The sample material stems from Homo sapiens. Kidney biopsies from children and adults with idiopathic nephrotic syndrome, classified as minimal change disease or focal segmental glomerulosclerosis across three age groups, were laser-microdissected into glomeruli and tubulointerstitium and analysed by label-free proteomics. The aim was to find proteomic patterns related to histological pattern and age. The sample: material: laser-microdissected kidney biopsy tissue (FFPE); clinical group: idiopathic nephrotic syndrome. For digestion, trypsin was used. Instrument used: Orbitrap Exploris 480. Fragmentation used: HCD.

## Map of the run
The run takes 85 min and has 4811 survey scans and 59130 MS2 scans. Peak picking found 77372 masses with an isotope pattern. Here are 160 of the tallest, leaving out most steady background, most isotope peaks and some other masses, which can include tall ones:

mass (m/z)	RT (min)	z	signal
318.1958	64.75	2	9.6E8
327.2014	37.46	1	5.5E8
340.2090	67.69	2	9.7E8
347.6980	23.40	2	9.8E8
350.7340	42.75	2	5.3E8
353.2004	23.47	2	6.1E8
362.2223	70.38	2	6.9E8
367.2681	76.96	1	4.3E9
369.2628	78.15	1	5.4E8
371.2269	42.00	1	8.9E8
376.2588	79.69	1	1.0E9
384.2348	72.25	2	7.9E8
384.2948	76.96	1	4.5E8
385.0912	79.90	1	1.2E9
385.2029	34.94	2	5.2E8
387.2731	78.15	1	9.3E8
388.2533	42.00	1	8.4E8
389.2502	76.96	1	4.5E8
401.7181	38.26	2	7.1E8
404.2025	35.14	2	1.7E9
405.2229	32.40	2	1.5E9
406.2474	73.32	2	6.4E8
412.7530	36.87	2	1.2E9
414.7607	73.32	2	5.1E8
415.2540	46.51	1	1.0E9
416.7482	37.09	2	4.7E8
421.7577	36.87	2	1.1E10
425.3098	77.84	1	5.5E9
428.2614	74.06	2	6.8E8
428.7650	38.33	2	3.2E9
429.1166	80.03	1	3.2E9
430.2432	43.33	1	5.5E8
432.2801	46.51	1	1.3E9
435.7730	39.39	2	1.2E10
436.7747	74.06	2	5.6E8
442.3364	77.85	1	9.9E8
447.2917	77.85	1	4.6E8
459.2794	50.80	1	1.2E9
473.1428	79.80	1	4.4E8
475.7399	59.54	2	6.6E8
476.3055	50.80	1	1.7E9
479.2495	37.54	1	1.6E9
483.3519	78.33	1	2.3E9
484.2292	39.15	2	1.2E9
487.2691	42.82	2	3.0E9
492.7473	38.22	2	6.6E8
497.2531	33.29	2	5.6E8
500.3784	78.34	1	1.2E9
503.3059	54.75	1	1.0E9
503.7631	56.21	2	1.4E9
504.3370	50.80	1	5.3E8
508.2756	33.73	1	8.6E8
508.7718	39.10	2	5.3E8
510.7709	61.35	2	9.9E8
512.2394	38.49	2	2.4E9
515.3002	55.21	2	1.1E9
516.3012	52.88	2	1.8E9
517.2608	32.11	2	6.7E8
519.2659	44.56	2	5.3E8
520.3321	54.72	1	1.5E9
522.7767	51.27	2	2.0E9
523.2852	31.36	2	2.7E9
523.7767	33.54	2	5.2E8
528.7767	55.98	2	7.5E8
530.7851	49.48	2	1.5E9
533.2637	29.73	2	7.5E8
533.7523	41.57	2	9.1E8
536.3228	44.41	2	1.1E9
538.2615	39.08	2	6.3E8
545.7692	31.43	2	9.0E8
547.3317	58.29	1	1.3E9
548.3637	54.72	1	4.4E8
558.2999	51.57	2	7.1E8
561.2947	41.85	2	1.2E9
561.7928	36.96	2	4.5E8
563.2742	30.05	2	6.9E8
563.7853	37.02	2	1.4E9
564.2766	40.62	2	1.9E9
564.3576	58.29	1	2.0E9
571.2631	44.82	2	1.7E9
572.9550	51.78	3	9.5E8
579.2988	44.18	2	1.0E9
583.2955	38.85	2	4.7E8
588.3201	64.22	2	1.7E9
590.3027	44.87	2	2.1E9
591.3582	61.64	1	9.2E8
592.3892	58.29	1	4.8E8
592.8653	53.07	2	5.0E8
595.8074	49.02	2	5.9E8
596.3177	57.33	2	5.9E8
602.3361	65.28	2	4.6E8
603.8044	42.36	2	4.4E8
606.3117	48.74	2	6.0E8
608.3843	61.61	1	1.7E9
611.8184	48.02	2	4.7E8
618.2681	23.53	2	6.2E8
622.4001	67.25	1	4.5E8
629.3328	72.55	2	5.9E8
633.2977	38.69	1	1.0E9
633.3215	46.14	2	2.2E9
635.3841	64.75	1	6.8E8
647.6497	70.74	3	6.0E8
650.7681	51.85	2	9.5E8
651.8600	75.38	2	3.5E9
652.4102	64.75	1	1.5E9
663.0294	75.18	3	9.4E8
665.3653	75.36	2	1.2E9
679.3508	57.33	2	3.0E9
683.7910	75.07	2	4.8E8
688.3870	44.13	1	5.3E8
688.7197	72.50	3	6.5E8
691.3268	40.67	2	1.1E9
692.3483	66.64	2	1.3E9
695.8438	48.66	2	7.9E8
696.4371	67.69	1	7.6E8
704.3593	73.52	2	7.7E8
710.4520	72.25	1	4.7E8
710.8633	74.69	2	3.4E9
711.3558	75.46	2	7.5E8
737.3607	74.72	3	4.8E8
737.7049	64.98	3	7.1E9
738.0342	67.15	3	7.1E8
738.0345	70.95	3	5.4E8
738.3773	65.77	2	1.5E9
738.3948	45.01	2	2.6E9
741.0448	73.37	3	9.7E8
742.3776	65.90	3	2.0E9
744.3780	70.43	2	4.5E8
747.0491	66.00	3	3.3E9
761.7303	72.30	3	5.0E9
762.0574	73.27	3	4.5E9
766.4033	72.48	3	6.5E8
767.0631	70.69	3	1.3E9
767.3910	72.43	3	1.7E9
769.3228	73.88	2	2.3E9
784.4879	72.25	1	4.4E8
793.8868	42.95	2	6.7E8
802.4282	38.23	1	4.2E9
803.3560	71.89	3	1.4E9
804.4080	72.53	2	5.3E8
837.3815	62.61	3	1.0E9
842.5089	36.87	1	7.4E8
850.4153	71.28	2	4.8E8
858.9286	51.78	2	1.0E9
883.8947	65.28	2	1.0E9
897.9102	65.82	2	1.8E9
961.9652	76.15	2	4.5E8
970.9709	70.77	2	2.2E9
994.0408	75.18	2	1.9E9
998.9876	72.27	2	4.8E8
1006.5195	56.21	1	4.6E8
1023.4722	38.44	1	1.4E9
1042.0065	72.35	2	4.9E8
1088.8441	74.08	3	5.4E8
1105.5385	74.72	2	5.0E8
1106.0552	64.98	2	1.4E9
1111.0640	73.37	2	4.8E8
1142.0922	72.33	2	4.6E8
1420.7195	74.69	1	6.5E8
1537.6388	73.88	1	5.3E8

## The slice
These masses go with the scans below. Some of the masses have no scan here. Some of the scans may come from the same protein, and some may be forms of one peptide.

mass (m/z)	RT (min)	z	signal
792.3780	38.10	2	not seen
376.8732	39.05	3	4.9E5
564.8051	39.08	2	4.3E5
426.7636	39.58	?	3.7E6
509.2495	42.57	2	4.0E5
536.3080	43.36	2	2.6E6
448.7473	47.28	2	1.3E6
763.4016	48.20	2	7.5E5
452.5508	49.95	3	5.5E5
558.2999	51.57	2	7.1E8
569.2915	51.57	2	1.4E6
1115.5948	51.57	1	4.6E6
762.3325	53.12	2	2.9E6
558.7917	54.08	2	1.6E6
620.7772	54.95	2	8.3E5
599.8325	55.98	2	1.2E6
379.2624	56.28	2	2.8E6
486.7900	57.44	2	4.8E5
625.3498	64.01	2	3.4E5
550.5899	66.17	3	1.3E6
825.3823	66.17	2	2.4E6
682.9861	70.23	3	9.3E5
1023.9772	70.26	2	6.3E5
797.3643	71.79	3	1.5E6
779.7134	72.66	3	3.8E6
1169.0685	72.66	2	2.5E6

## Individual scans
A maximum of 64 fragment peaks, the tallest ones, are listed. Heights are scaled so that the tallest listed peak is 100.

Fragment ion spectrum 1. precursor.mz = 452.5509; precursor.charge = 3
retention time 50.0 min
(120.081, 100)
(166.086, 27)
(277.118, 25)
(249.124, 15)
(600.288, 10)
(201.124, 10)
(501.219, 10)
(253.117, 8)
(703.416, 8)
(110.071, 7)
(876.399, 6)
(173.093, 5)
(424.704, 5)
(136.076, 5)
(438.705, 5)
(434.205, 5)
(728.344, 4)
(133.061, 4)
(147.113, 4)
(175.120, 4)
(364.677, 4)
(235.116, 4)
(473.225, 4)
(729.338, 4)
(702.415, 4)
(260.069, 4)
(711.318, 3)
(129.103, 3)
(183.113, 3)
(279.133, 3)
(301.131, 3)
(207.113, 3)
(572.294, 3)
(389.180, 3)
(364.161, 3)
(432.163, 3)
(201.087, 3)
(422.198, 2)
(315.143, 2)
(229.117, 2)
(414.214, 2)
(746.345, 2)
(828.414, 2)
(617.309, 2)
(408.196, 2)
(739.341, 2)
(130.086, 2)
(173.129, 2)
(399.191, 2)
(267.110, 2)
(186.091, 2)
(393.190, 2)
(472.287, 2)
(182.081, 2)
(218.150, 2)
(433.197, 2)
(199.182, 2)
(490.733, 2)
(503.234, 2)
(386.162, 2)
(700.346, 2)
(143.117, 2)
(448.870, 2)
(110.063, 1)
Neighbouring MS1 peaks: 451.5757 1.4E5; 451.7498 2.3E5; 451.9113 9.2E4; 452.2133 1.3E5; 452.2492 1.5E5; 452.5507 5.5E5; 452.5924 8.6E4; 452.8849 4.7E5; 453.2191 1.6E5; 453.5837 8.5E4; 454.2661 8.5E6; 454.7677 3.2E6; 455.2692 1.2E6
Suggested sequence: FEVPHEHVQSF
Confidence in the match: very high, 99%
Interpreted peaks: imm(H) 110.071, imm(F) 120.081, y_1 166.086, int. EV-CO 201.124, int. EV 229.117, a_2 249.124, y_2 253.117, int. HE 267.110, b_2 277.118, int. PHE 364.161, y_7-H2O++ 433.197, b_7++ 438.705, y_8++ 490.733, int. PHEH 501.219, int. HEHV 503.234, int. PHEHV 600.288, y_5 617.309, y_6-H2O 728.344, b_6 739.341, y_6 746.345, b_7 876.399

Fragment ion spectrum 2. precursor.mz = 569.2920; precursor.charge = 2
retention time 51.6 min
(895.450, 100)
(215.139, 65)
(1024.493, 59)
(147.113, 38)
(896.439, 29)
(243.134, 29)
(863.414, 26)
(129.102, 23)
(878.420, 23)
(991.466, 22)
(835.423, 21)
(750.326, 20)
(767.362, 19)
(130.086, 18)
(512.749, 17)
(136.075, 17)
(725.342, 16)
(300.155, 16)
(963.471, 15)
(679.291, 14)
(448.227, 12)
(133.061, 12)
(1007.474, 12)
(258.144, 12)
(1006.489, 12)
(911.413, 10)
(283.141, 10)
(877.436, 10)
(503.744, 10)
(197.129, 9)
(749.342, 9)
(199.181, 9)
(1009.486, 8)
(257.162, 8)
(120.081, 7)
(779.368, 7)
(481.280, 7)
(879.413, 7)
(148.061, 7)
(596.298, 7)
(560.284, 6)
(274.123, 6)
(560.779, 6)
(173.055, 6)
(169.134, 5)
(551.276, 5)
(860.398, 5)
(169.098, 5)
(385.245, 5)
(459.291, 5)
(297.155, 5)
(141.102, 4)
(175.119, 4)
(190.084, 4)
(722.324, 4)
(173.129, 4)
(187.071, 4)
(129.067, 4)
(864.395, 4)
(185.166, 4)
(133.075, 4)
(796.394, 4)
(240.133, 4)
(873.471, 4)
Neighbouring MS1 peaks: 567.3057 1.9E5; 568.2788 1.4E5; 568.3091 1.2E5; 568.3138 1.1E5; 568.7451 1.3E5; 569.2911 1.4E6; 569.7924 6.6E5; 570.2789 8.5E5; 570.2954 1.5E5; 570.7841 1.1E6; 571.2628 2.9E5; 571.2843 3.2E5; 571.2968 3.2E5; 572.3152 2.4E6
Suggested sequence: LEGLEDALQK with a sodium ion in place of a proton (+21.982 Da); the site is not settled
Confidence in the match: high, 90%
Interpreted peaks: y_1-H2O 129.102, y_1-NH3 130.086, y_1 147.113, int. EG 187.071, a_2 215.139, b_2 243.134, y_2-H2O 257.162, y_2-NH3 258.144, b_3 300.155, y_8++ 448.227, y_4 459.291, y_9-H2O++ 503.744, y_9++ 512.749, precursor-H2O++ 560.284, precursor-NH3++ 560.779, y_5 596.298, b_6 679.291, y_6 725.342, b_7 750.326, a_8 835.423, b_8 863.414, y_8-H2O 877.436, y_8-NH3 878.420, y_8 895.450, a_9 963.471, b_9 991.466, y_9-H2O 1006.489, y_9-NH3 1007.474, y_9 1024.493

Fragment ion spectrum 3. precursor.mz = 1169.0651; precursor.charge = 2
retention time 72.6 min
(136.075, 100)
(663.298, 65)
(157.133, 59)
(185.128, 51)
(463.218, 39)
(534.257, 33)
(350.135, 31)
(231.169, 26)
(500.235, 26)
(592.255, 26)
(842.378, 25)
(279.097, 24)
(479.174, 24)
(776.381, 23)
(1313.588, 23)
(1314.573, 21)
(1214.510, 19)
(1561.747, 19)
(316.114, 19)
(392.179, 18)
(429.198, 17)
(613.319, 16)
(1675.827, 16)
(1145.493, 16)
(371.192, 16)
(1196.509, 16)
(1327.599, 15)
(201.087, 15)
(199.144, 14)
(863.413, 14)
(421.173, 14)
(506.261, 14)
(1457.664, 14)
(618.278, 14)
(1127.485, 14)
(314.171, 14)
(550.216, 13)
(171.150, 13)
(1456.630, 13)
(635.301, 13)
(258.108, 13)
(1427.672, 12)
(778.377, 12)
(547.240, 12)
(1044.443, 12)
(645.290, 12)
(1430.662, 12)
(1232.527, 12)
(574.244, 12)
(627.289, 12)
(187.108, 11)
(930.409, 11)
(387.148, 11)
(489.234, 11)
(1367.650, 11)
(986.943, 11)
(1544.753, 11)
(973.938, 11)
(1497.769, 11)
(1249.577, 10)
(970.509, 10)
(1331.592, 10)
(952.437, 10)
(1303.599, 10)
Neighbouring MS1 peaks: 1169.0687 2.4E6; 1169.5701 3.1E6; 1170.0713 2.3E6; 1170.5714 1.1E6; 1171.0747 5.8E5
Suggested sequence: ALYDAELSQM[Oxidation]QTHISDTSVVL
Confidence in the match: high, 90%
Interpreted peaks: imm(Y) 136.075, a_2 157.133, b_2 185.128, y_2 231.169, int. AEL 314.171, int. DAE 316.114, int. YDA 350.135, int. LYD 392.179, int. DAEL 429.198, b_4 463.218, int. YDAE 479.174, a_5 506.261, b_5 534.257, a_6 635.301, b_6-H2O 645.290, b_6 663.298, b_7 776.381, b_8 863.413, y_9 970.509, y_14 1561.747

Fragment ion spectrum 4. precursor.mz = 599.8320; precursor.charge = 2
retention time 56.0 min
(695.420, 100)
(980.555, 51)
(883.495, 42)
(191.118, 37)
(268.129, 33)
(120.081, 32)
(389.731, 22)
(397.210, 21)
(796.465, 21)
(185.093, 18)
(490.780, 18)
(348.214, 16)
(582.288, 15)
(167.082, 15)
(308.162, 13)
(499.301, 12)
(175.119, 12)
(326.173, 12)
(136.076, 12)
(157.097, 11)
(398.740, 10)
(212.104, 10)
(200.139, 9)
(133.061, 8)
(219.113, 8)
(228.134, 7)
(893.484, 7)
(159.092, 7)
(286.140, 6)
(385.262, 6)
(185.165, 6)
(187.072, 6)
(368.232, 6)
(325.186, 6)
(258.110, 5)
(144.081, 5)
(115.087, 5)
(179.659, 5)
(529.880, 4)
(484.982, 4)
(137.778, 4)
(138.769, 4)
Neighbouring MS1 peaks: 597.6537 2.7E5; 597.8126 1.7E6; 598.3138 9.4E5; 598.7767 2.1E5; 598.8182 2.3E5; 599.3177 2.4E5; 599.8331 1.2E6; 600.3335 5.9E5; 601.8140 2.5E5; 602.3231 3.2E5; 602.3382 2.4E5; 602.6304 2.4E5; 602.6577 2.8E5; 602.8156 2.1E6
Suggested sequence: AFPSTPVNPLR
Confidence in the match: very high, 99%
Interpreted peaks: imm(F) 120.081, int. PS-CO 157.097, int. PS-H2O 167.082, y_1 175.119, int. PS 185.093, a_2 191.118, int. NP 212.104, b_2 219.113, int. PST-H2O 268.129, int. PST 286.140, int. NPL 325.186, y_6++ 348.214, y_3-NH3 368.232, y_7-H2O++ 389.731, y_7++ 398.740, y_9++ 490.780, y_4 499.301, y_6 695.420, y_7 796.465, y_8 883.495, y_9 980.555

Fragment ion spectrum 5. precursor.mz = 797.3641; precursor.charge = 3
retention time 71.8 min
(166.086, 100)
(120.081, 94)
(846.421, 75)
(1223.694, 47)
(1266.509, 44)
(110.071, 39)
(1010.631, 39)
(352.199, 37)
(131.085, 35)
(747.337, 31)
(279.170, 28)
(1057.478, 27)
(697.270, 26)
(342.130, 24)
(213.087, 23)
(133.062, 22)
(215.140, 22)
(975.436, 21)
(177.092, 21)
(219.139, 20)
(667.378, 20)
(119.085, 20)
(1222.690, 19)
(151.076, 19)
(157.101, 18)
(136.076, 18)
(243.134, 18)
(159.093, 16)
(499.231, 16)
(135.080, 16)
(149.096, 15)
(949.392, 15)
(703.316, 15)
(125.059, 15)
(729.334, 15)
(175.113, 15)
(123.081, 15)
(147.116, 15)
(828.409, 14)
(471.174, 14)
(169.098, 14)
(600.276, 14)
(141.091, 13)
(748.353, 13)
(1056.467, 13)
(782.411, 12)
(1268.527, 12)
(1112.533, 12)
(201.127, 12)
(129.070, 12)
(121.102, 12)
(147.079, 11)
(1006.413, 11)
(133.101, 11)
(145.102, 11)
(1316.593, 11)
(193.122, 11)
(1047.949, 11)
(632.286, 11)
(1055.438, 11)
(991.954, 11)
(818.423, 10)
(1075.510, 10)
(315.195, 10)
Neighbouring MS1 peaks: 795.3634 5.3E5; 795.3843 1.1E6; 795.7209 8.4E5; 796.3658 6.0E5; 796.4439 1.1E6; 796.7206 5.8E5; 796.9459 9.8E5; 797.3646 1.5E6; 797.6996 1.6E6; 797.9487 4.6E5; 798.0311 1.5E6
Suggested sequence: TIHM[Oxidation]TFVPDEEVGGHQGMELF
Confidence in the match: very high, 99%
Interpreted peaks: imm(H) 110.071, imm(F) 120.081, y_1 166.086, int. PD 213.087, b_2 215.140, int. EL 243.134, y_2 279.170, int. PDE 342.130, b_3 352.199, int. PDEE 471.174, b_4 499.231, b_5 600.276, b_6-H2O 729.334, b_6 747.337, a_7 818.423, b_7-H2O 828.409, b_7 846.421, y_9 975.436, b_18++ 991.954, b_19-NH3++ 1047.949, b_19++ 1056.467, y_10-NH3 1057.478, b_11 1316.593

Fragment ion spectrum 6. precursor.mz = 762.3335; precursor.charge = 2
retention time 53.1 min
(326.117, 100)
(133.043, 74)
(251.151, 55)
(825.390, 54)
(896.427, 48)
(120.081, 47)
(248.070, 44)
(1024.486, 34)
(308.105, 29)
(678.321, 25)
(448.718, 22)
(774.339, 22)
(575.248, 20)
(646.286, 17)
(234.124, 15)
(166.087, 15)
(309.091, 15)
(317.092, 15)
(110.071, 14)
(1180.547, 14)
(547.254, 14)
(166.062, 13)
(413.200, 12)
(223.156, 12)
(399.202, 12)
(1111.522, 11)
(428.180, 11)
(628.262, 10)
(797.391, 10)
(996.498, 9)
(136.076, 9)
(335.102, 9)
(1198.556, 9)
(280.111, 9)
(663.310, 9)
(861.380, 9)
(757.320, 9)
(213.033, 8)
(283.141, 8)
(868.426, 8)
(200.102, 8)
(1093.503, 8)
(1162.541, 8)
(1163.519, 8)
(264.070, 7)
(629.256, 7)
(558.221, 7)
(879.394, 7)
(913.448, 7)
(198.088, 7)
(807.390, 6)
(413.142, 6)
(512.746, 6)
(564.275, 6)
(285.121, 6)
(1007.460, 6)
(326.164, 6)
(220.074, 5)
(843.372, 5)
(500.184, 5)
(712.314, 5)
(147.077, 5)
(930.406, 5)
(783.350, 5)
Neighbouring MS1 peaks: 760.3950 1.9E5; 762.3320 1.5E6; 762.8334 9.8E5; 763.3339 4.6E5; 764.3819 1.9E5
Suggested sequence: LHPTDNFAQSSC[Carbamidomethyl]F
Confidence in the match: very high, 99%
Interpreted peaks: imm(H) 110.071, imm(F) 120.081, imm(C(cam)) 133.043, y_1 166.087, int. AQ 200.102, int. SC[Carbamidomethyl]-CO 220.074, a_2 223.156, int. SC[Carbamidomethyl] 248.070, b_2 251.151, y_2-H2O 308.105, int. SSC[Carbamidomethyl]-H2O 317.092, y_2 326.117, int. SSC[Carbamidomethyl] 335.102, b_7++ 413.200, int. PTDN 428.180, b_8++ 448.718, y_4 500.184, b_9++ 512.746, b_10-H2O++ 547.254, b_5 564.275, int. PTDNF 575.248, int. PTDNFA 646.286, b_6 678.321, a_7 797.391, b_7-H2O 807.390, b_7 825.390, b_8-NH3 879.394, b_8 896.427, a_9 996.498, b_9-NH3 1007.460, b_9 1024.486, b_10-H2O 1093.503, b_10 1111.522, b_11-H2O 1180.547, b_11 1198.556

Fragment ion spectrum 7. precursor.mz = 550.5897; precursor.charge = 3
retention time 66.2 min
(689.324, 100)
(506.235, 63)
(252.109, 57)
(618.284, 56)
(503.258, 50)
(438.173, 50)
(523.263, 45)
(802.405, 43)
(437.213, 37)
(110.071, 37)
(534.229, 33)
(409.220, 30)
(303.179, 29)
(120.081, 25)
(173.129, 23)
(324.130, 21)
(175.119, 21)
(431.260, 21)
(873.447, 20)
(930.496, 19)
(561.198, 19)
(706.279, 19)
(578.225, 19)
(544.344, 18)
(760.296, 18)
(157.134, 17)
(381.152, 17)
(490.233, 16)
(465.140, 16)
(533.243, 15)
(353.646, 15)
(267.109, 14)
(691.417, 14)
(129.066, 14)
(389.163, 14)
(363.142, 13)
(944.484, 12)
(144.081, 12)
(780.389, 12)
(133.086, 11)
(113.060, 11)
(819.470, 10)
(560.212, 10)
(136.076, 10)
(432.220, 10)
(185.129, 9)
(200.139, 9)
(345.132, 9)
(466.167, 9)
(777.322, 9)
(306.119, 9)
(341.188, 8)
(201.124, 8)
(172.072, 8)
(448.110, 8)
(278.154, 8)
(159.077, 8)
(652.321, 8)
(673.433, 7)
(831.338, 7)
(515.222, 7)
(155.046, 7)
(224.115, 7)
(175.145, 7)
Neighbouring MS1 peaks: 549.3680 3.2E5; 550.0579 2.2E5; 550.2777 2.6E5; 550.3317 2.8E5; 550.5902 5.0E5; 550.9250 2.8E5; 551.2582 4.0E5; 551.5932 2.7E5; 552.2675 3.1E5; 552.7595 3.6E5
Suggested sequence: QC[Trioxidation]ANLQAAIADAEQR
Confidence in the match: high, 85%
Could also be: anything else - very low, 15%
Interpreted peaks: y_1 175.119, y_2 303.179, y_3 432.220, b_4-NH3 448.110, b_4 465.140, y_4 503.258, b_5-H2O 560.212, b_5-NH3 561.198, b_5 578.225, y_5 618.284, y_6 689.324, b_6 706.279, b_7-NH3 760.296, b_7 777.322, y_7 802.405, b_8-NH3 831.338, y_8 873.447, y_9 944.484

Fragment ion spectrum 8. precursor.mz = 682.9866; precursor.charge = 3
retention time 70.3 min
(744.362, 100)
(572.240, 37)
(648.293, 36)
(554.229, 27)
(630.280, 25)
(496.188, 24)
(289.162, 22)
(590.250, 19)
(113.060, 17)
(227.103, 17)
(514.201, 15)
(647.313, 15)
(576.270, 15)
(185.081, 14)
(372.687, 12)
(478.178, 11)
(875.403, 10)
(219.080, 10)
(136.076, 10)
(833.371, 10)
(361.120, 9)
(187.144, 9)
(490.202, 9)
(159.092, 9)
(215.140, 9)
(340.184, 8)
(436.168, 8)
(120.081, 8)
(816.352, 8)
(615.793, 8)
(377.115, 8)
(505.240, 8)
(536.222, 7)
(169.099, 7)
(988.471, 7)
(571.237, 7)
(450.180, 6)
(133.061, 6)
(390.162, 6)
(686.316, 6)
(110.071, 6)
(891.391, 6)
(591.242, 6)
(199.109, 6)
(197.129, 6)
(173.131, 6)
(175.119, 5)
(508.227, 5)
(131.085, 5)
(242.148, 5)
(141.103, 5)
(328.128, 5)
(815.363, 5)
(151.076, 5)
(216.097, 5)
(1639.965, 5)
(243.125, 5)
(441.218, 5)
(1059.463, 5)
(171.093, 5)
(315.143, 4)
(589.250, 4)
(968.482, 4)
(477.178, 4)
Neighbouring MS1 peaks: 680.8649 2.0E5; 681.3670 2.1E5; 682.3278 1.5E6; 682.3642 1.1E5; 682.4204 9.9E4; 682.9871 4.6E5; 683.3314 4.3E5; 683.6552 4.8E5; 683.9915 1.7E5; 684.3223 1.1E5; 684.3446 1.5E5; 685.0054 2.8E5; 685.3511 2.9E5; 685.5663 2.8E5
Suggested sequence: DM[Oxidation]NLTLEPEIMPAATDNR
Confidence in the match: very high, 99%
Interpreted peaks: y_1 175.119, y_2 289.162, int. LEP 340.184, y_7++ 372.687, b_3 377.115, b_4 490.202, y_4 505.240, y_5 576.270, b_5 591.242, y_6-NH3 630.280, y_6 647.313, b_6-H2O 686.316, y_7 744.362, b_7-H2O 815.363, b_7-NH3 816.352, b_7 833.371, y_8 875.403, y_9 988.471, b_9 1059.463

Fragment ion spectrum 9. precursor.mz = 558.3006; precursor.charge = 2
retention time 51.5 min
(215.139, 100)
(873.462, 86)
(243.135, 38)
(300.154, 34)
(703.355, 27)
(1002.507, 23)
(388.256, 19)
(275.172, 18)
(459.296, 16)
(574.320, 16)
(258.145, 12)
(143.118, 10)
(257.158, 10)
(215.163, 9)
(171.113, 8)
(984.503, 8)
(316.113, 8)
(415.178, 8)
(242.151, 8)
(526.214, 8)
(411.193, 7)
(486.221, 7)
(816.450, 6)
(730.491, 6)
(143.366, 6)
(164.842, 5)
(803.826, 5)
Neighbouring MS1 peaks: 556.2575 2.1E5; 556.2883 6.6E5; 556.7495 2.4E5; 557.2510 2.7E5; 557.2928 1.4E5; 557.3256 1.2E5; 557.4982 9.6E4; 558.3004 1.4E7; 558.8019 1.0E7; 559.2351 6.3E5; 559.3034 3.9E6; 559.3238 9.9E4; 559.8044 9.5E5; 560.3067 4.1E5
Relative to scan 2, the neutral mass is about 21.98 Da lighter. Recurring here: that scan's b_2, b_3 and y_4. Shifted by that mass: scan 2's y_5 to 574.320, y_6 to 703.355, y_8 to 873.462, y_9 to 1002.507.
Suggested sequence: LEGLEDALQK
Confidence in the match: very high, 99%
Interpreted peaks: int. GL-CO 143.118, int. GL 171.113, a_2 215.139, int. LQ 242.151, b_2 243.135, y_2-NH3 258.145, y_2 275.172, b_3 300.154, int. EDA 316.113, y_3 388.256, y_4 459.296, y_5 574.320, y_6 703.355, y_7 816.450, y_8 873.462, y_9-H2O 984.503, y_9 1002.507

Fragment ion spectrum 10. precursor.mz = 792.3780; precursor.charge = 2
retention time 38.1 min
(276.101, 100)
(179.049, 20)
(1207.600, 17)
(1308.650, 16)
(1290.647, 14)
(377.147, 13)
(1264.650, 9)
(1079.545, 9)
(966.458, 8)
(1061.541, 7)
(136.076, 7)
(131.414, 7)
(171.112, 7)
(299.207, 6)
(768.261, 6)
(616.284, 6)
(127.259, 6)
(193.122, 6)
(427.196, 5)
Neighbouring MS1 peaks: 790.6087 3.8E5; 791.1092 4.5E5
Suggested sequence: VAGVETQHGSIQTPC[Carbamidomethyl]
Confidence in the match: high, 90%
Interpreted peaks: b_2 171.112, y_1 179.049, y_2 276.101, y_3 377.147, b_10 966.458, b_11-H2O 1061.541, b_11 1079.545, b_12 1207.600, b_13-H2O 1290.647, b_13 1308.650

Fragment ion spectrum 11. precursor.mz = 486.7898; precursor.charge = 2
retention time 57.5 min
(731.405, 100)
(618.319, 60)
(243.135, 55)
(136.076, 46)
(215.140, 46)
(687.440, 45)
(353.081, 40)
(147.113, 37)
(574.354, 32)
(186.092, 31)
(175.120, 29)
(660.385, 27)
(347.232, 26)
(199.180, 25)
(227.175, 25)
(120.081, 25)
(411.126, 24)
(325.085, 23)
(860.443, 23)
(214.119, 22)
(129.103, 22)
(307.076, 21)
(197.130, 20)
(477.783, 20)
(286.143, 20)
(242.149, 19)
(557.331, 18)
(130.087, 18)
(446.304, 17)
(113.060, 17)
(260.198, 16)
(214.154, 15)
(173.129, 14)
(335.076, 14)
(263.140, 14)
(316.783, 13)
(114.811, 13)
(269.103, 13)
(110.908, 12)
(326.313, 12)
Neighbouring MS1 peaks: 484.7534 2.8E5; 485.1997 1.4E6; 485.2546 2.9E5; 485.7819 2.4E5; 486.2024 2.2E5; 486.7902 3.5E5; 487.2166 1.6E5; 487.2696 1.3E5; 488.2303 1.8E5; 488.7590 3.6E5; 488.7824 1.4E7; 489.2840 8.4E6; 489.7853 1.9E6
Suggested sequence: DGLIQVSIK
Confidence in the match: very high, 99%
Interpreted peaks: y_1-H2O 129.103, y_1-NH3 130.087, y_1 147.113, y_4-NH3++ 215.140, y_2 260.198, b_3 286.143, y_3 347.232, y_4 446.304, precursor-H2O++ 477.783, y_5-NH3 557.331, y_5 574.354, y_6 687.440

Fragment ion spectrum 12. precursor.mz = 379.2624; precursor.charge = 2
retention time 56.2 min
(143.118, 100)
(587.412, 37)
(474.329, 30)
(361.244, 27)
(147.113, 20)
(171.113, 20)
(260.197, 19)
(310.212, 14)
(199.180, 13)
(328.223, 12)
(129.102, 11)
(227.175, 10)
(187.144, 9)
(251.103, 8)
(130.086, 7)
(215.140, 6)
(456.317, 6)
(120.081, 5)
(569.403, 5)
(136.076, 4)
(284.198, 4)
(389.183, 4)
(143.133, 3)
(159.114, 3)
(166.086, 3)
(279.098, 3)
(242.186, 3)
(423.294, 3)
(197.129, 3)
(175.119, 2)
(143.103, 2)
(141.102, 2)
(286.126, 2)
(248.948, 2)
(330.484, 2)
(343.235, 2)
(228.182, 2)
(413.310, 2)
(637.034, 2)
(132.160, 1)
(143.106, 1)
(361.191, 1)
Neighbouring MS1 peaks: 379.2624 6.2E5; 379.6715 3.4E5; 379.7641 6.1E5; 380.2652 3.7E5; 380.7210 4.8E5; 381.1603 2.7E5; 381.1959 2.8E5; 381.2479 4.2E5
Suggested sequence: GLILTLK
Confidence in the match: high, 95%
Interpreted peaks: y_1-H2O 129.102, y_1-NH3 130.086, a_2 143.118, y_1 147.113, b_2 171.113, int. LT-CO 187.144, int. LT-H2O 197.129, int. LI-CO 199.180, int. LT 215.140, int. LI 227.175, y_2-H2O 242.186, y_2 260.197, b_3 284.198, int. ILT-H2O 310.212, int. ILT 328.223, y_3-H2O 343.235, y_3 361.244, y_4-H2O 456.317, y_4 474.329, y_5-H2O 569.403, y_5 587.412

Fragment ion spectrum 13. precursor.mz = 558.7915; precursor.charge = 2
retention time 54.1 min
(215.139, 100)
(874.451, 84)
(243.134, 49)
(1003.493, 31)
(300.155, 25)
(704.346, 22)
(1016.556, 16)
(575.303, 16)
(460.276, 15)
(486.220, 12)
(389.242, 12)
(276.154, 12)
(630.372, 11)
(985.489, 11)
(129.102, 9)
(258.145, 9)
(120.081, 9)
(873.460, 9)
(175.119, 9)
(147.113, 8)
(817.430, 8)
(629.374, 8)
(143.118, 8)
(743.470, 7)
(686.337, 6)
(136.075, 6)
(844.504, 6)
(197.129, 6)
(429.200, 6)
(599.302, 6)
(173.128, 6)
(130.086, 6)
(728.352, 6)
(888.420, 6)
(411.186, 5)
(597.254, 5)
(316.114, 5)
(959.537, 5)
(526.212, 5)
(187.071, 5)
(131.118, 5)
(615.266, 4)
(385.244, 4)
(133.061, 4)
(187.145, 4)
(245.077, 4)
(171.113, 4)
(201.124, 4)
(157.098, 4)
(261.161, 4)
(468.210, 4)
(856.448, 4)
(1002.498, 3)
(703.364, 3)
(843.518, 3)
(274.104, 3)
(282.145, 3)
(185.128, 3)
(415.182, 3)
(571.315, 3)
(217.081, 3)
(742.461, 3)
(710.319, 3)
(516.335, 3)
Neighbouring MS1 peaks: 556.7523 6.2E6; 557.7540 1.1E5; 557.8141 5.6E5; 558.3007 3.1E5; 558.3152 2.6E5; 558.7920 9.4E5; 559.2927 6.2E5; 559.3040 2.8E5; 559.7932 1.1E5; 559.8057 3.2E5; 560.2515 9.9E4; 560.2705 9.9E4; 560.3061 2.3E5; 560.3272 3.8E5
Compared with scan 9, the neutral mass is about 0.98 Da heavier. Shared peaks include that scan's b_2 and b_3. Shifted by that mass: that scan's y_2 to 276.154, y_3 to 389.242, y_4 to 460.276, y_5 to 575.303, y_6 to 704.346.
Suggested sequence: LEGLEDALQ[Deamidated]K
Confidence in the match: very high, 99%
Interpreted peaks: y_1-H2O 129.102, y_1-NH3 130.086, int. GL-CO 143.118, y_1 147.113, int. GL 171.113, int. AL 185.128, int. EG 187.071, a_2 215.139, int. ED-CO 217.081, b_2 243.134, int. ED 245.077, y_2-H2O 258.145, y_2 276.154, b_3-H2O 282.145, b_3 300.155, int. EDA 316.114, y_3 389.242, int. GLED 415.182, int. EGLE 429.200, y_4 460.276, y_5 575.303, y_6-H2O 686.337, y_6 704.346, b_7 728.352, y_7 817.430, y_8-H2O 856.448, y_8 874.451, y_9-H2O 985.489, y_9 1003.493

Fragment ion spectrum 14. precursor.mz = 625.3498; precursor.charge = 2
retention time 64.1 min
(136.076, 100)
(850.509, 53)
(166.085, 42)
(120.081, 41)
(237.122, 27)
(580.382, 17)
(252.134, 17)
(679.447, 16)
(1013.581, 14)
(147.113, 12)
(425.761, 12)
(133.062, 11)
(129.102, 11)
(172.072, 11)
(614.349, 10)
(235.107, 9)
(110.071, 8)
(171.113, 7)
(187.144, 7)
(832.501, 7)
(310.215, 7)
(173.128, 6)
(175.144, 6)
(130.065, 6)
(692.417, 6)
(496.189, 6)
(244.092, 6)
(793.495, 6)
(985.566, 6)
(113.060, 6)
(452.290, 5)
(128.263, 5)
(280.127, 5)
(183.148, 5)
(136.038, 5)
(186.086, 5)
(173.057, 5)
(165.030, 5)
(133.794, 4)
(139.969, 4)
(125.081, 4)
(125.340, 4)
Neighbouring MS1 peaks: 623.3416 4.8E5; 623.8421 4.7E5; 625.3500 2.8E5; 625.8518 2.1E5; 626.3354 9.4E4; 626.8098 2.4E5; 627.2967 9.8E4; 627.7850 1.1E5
Suggested sequence: KPVIAAVNGYAF
Confidence in the match: very high, 99%
Interpreted peaks: imm(F) 120.081, imm(Y) 136.076, y_1 166.085, int. AV 171.113, int. NG 172.072, int. YA 235.107, y_2 237.122, b_9++ 425.761, b_6 580.382, b_7 679.447, b_8 793.495, b_9-H2O 832.501, b_9 850.509, b_10 1013.581

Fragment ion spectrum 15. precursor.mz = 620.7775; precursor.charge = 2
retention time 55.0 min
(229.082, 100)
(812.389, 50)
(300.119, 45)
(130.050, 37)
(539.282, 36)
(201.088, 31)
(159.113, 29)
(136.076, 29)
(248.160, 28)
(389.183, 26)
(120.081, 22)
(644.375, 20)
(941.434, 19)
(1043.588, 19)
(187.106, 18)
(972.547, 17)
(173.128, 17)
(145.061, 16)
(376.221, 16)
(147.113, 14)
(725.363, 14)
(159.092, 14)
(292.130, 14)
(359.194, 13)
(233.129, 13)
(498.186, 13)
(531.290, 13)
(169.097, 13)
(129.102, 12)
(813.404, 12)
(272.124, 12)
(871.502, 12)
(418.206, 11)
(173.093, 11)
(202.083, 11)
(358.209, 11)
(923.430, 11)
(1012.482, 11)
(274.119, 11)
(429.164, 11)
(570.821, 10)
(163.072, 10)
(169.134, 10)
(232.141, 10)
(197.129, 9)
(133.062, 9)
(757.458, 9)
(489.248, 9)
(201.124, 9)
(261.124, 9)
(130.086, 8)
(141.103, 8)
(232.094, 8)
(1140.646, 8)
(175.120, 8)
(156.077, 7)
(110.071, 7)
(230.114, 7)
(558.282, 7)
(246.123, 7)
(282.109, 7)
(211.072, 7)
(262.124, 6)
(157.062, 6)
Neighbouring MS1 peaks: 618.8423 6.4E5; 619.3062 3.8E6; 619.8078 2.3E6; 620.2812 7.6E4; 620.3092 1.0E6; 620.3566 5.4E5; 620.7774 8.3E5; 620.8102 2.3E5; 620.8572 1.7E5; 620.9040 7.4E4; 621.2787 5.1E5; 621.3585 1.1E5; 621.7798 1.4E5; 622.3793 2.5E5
Suggested sequence: [Formyl]-AEAESWYQTK
Confidence in the match: high, 85%
Could also be: anything else - very low, 15%
Interpreted peaks: y_1-H2O 129.102, y_1-NH3 130.086, imm(Y) 136.076, y_1 147.113, imm(W) 159.092, a_2 201.088, b_2-H2O 211.072, b_2 229.082, int. QT 230.114, int. SW-CO 246.123, y_2 248.160, a_3 272.124, int. SW 274.119, b_3-H2O 282.109, int. YQ 292.130, b_3 300.119, y_3-H2O 358.209, y_3-NH3 359.194, y_3 376.221, b_4 429.164, b_5-H2O 498.186, y_4 539.282, y_5 725.363, y_6 812.389, y_7-H2O 923.430, y_7 941.434, y_8 1012.482

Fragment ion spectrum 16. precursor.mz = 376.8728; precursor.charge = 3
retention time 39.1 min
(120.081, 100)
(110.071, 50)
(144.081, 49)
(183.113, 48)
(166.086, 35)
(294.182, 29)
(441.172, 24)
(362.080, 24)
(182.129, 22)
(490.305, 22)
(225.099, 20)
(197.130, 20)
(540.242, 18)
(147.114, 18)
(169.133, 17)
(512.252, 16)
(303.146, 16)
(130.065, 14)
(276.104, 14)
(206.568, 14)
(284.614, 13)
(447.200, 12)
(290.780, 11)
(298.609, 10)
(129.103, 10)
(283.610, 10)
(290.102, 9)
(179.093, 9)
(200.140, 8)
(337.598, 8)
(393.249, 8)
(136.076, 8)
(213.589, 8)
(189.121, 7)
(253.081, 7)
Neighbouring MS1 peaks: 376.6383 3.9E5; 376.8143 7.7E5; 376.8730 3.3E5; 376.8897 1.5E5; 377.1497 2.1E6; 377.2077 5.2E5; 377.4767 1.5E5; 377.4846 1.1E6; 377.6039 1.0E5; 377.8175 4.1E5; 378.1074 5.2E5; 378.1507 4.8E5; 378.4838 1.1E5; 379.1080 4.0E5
Suggested sequence: SHTDVVPVFK
Confidence in the match: very high, 99%
Interpreted peaks: imm(H) 110.071, imm(F) 120.081, y_1-H2O 129.103, y_1 147.114, y_3++ 197.130, b_2 225.099, y_2 294.182, y_3 393.249, b_4 441.172, y_4 490.305, b_5 540.242

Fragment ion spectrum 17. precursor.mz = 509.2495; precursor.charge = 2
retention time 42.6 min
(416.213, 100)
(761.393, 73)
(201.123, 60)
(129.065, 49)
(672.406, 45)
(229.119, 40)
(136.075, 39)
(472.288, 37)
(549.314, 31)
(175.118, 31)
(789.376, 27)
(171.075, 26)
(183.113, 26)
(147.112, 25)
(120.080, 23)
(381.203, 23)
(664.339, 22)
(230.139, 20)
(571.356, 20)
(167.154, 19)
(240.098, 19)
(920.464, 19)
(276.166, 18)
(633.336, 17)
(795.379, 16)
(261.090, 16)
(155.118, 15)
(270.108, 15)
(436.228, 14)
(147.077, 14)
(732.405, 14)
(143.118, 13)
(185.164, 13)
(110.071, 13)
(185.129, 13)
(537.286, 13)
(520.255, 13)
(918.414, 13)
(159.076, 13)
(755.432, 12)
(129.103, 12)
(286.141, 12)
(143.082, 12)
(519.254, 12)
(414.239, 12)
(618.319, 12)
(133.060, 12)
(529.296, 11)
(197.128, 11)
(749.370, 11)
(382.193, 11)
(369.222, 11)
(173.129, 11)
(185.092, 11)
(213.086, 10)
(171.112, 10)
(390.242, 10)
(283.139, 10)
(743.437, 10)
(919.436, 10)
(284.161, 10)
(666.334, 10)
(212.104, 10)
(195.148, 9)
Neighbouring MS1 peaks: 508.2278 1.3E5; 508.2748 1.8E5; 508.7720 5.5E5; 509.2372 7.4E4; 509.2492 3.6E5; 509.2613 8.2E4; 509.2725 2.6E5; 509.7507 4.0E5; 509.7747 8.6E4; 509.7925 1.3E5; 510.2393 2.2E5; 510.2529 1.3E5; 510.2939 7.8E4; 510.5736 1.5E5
Suggested sequence: VEMELPGDK
Confidence in the match: very high, 99%
Interpreted peaks: y_1-H2O 129.103, y_1 147.112, a_2 201.123, b_2 229.119, int. PGD 270.108, y_4 416.213, y_5 529.296, y_7 789.376, y_8 918.414

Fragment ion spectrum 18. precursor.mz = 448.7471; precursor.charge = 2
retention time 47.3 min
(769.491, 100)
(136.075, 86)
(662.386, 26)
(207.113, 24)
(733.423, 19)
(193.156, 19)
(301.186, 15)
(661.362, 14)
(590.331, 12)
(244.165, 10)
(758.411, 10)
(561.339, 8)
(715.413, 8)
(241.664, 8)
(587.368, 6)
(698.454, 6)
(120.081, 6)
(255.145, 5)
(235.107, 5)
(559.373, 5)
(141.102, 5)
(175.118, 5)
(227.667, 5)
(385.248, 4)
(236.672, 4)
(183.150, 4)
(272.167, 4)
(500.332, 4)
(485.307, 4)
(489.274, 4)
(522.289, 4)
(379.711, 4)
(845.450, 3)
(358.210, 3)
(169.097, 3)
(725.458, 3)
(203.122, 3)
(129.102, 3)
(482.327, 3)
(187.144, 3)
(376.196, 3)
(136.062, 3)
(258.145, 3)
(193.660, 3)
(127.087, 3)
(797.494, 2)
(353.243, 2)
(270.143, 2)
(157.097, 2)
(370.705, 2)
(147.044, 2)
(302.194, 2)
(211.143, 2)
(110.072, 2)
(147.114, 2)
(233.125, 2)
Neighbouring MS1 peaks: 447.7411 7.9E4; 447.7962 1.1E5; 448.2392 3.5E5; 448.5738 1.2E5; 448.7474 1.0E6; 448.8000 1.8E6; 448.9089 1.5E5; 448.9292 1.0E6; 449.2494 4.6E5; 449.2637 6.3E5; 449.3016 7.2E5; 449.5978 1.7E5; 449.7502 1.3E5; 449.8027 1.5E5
Suggested sequence: YATLFGPK
Confidence in the match: very high, 99%
Interpreted peaks: imm(F) 120.081, y_1-H2O 129.102, imm(Y) 136.075, y_1 147.114, a_2 207.113, b_2 235.107, y_2 244.165, y_3 301.186, y_7-H2O++ 358.210, y_5 561.339, y_6 662.386, y_7-H2O 715.413, y_7 733.423

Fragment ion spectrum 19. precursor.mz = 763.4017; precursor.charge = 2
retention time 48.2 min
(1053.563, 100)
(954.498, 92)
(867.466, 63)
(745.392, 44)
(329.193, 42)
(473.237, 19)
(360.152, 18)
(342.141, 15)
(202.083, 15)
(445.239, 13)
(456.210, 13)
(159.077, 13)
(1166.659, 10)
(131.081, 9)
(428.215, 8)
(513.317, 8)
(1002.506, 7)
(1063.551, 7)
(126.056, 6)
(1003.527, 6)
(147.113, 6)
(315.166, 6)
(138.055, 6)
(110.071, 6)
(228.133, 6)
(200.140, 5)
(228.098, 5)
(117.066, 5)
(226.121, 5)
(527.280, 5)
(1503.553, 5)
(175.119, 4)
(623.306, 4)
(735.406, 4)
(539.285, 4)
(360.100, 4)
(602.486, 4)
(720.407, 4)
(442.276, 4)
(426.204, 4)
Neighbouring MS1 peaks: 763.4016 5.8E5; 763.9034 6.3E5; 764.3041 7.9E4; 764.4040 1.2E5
Suggested sequence: SASNIVSPQEALPGR
Confidence in the match: very high, 99%
Interpreted peaks: a_2 131.081, b_2 159.077, y_1 175.119, int. NI-CO 200.140, int. SN 202.083, int. PQ 226.121, b_3-H2O 228.098, int. NI 228.133, int. SNI 315.166, y_3 329.193, b_4-H2O 342.141, b_4 360.152, y_4 442.276, a_5 445.239, b_5-NH3 456.210, b_5 473.237, y_5 513.317, y_10++ 527.280, int. PQEAL 539.285, y_8 867.466, y_9 954.498, y_10 1053.563, y_11 1166.659

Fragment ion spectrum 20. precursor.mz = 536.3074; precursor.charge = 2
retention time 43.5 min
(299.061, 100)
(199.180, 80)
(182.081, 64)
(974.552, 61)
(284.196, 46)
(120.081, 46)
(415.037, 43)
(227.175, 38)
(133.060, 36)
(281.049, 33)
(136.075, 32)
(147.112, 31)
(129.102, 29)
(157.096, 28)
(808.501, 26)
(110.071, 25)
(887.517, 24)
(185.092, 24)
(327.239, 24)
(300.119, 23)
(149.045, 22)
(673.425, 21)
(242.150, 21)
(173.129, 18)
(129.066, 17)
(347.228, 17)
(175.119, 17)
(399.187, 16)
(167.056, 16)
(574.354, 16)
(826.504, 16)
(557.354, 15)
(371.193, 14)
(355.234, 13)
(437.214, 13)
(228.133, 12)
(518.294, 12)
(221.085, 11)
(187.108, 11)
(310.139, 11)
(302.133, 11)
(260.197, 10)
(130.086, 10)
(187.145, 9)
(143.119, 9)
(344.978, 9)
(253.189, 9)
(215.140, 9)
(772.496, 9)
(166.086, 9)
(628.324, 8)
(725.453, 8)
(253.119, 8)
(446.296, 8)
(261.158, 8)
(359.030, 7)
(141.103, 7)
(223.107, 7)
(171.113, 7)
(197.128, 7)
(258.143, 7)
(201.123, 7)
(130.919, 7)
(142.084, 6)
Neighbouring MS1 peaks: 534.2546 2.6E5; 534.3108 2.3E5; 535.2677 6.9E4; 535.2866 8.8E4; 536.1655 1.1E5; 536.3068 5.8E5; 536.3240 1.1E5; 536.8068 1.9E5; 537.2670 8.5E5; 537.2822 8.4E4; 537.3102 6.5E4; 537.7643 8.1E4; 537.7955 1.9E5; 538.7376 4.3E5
Suggested sequence: PSDVVQVSLK
Confidence in the match: very high, 99%
Interpreted peaks: y_1-H2O 129.102, y_1-NH3 130.086, y_1 147.112, a_2 157.096, b_2 185.092, y_2 260.197, b_3 300.119, int. SDV 302.133, y_3 347.228, a_4 371.193, b_4 399.187, y_4 446.296, y_5 574.354, y_6 673.425, y_7 772.496, y_8 887.517, y_9 974.552

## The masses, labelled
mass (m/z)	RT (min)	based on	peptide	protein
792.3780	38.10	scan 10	VAGVETQHGSIQTPC[Carbamidomethyl]	SARDH
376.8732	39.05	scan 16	SHTDVVPVFK	ACY1
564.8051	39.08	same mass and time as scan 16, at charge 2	SHTDVVPVFK	ACY1
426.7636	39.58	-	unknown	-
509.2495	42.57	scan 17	VEMELPGDK	MGAM
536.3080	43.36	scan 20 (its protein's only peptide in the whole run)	PSDVVQVSLK	TGM5 (rests on one peptide)
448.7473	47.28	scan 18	YATLFGPK	CRIP2
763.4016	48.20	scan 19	SASNIVSPQEALPGR	MSRA
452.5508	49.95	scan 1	FEVPHEHVQSF	MGAM
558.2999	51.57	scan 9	LEGLEDALQK	KRT6A (or a close relative), a contaminant
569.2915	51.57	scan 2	LEGLEDALQK, carrying a sodium ion in place of a proton (+21.982 Da) at an undetermined site	KRT6A (or a close relative), a contaminant
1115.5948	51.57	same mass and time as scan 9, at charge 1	LEGLEDALQK	KRT6A (or a close relative), a contaminant
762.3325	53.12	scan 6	LHPTDNFAQSSC[Carbamidomethyl]F	PBLD
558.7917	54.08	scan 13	LEGLEDALQ[Deamidated]K	KRT6A (or a close relative), a contaminant
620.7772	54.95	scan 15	[Formyl]-AEAESWYQTK	KRT6A (or a close relative), a contaminant
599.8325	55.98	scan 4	AFPSTPVNPLR	MGAM
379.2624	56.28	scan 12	GLILTLK	PBLD
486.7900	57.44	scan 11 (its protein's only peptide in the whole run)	DGLIQVSIK	CAPNS2 (rests on one peptide)
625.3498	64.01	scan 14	KPVIAAVNGYAF	ECHS1
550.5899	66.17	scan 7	QC[Trioxidation]ANLQAAIADAEQR	KRT6A (or a close relative), a contaminant
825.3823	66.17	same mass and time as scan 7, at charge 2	QC[Trioxidation]ANLQAAIADAEQR	KRT6A (or a close relative), a contaminant
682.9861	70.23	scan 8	DM[Oxidation]NLTLEPEIMPAATDNR	ACY1
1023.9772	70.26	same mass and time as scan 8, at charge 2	DM[Oxidation]NLTLEPEIMPAATDNR	ACY1
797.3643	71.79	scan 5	TIHM[Oxidation]TFVPDEEVGGHQGMELF	ACY1
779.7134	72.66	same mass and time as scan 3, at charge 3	ALYDAELSQM[Oxidation]QTHISDTSVVL	KRT6A (or a close relative), a contaminant
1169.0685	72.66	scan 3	ALYDAELSQM[Oxidation]QTHISDTSVVL	KRT6A (or a close relative), a contaminant

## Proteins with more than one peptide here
- Scans 1, 4 and 17: 3 peptides of Maltase-glucoamylase (MGAM, O43451). These scans cover residues 195-205, 802-810 and 1029-1039 of its 2753 residues.
- Scans 2, 3, 7, 9, 13 and 15: 4 peptides of Keratin, type II cytoskeletal 6A (KRT6A, P02538), a common contaminant. These scans cover residues 300-320, 350-359, 401-415 and 427-436 of its 564 residues. Each could also come from a close relative.
- Scans 5, 8 and 16: 3 peptides of Aminoacylase-1 (ACY1, Q03154). These scans cover residues 79-88, 138-158 and 333-350 of its 408 residues.
- Scans 6 and 12: 2 peptides of Phenazine biosynthesis-like domain-containing protein (PBLD, P30039). These scans cover residues 53-65 and 195-201 of its 288 residues.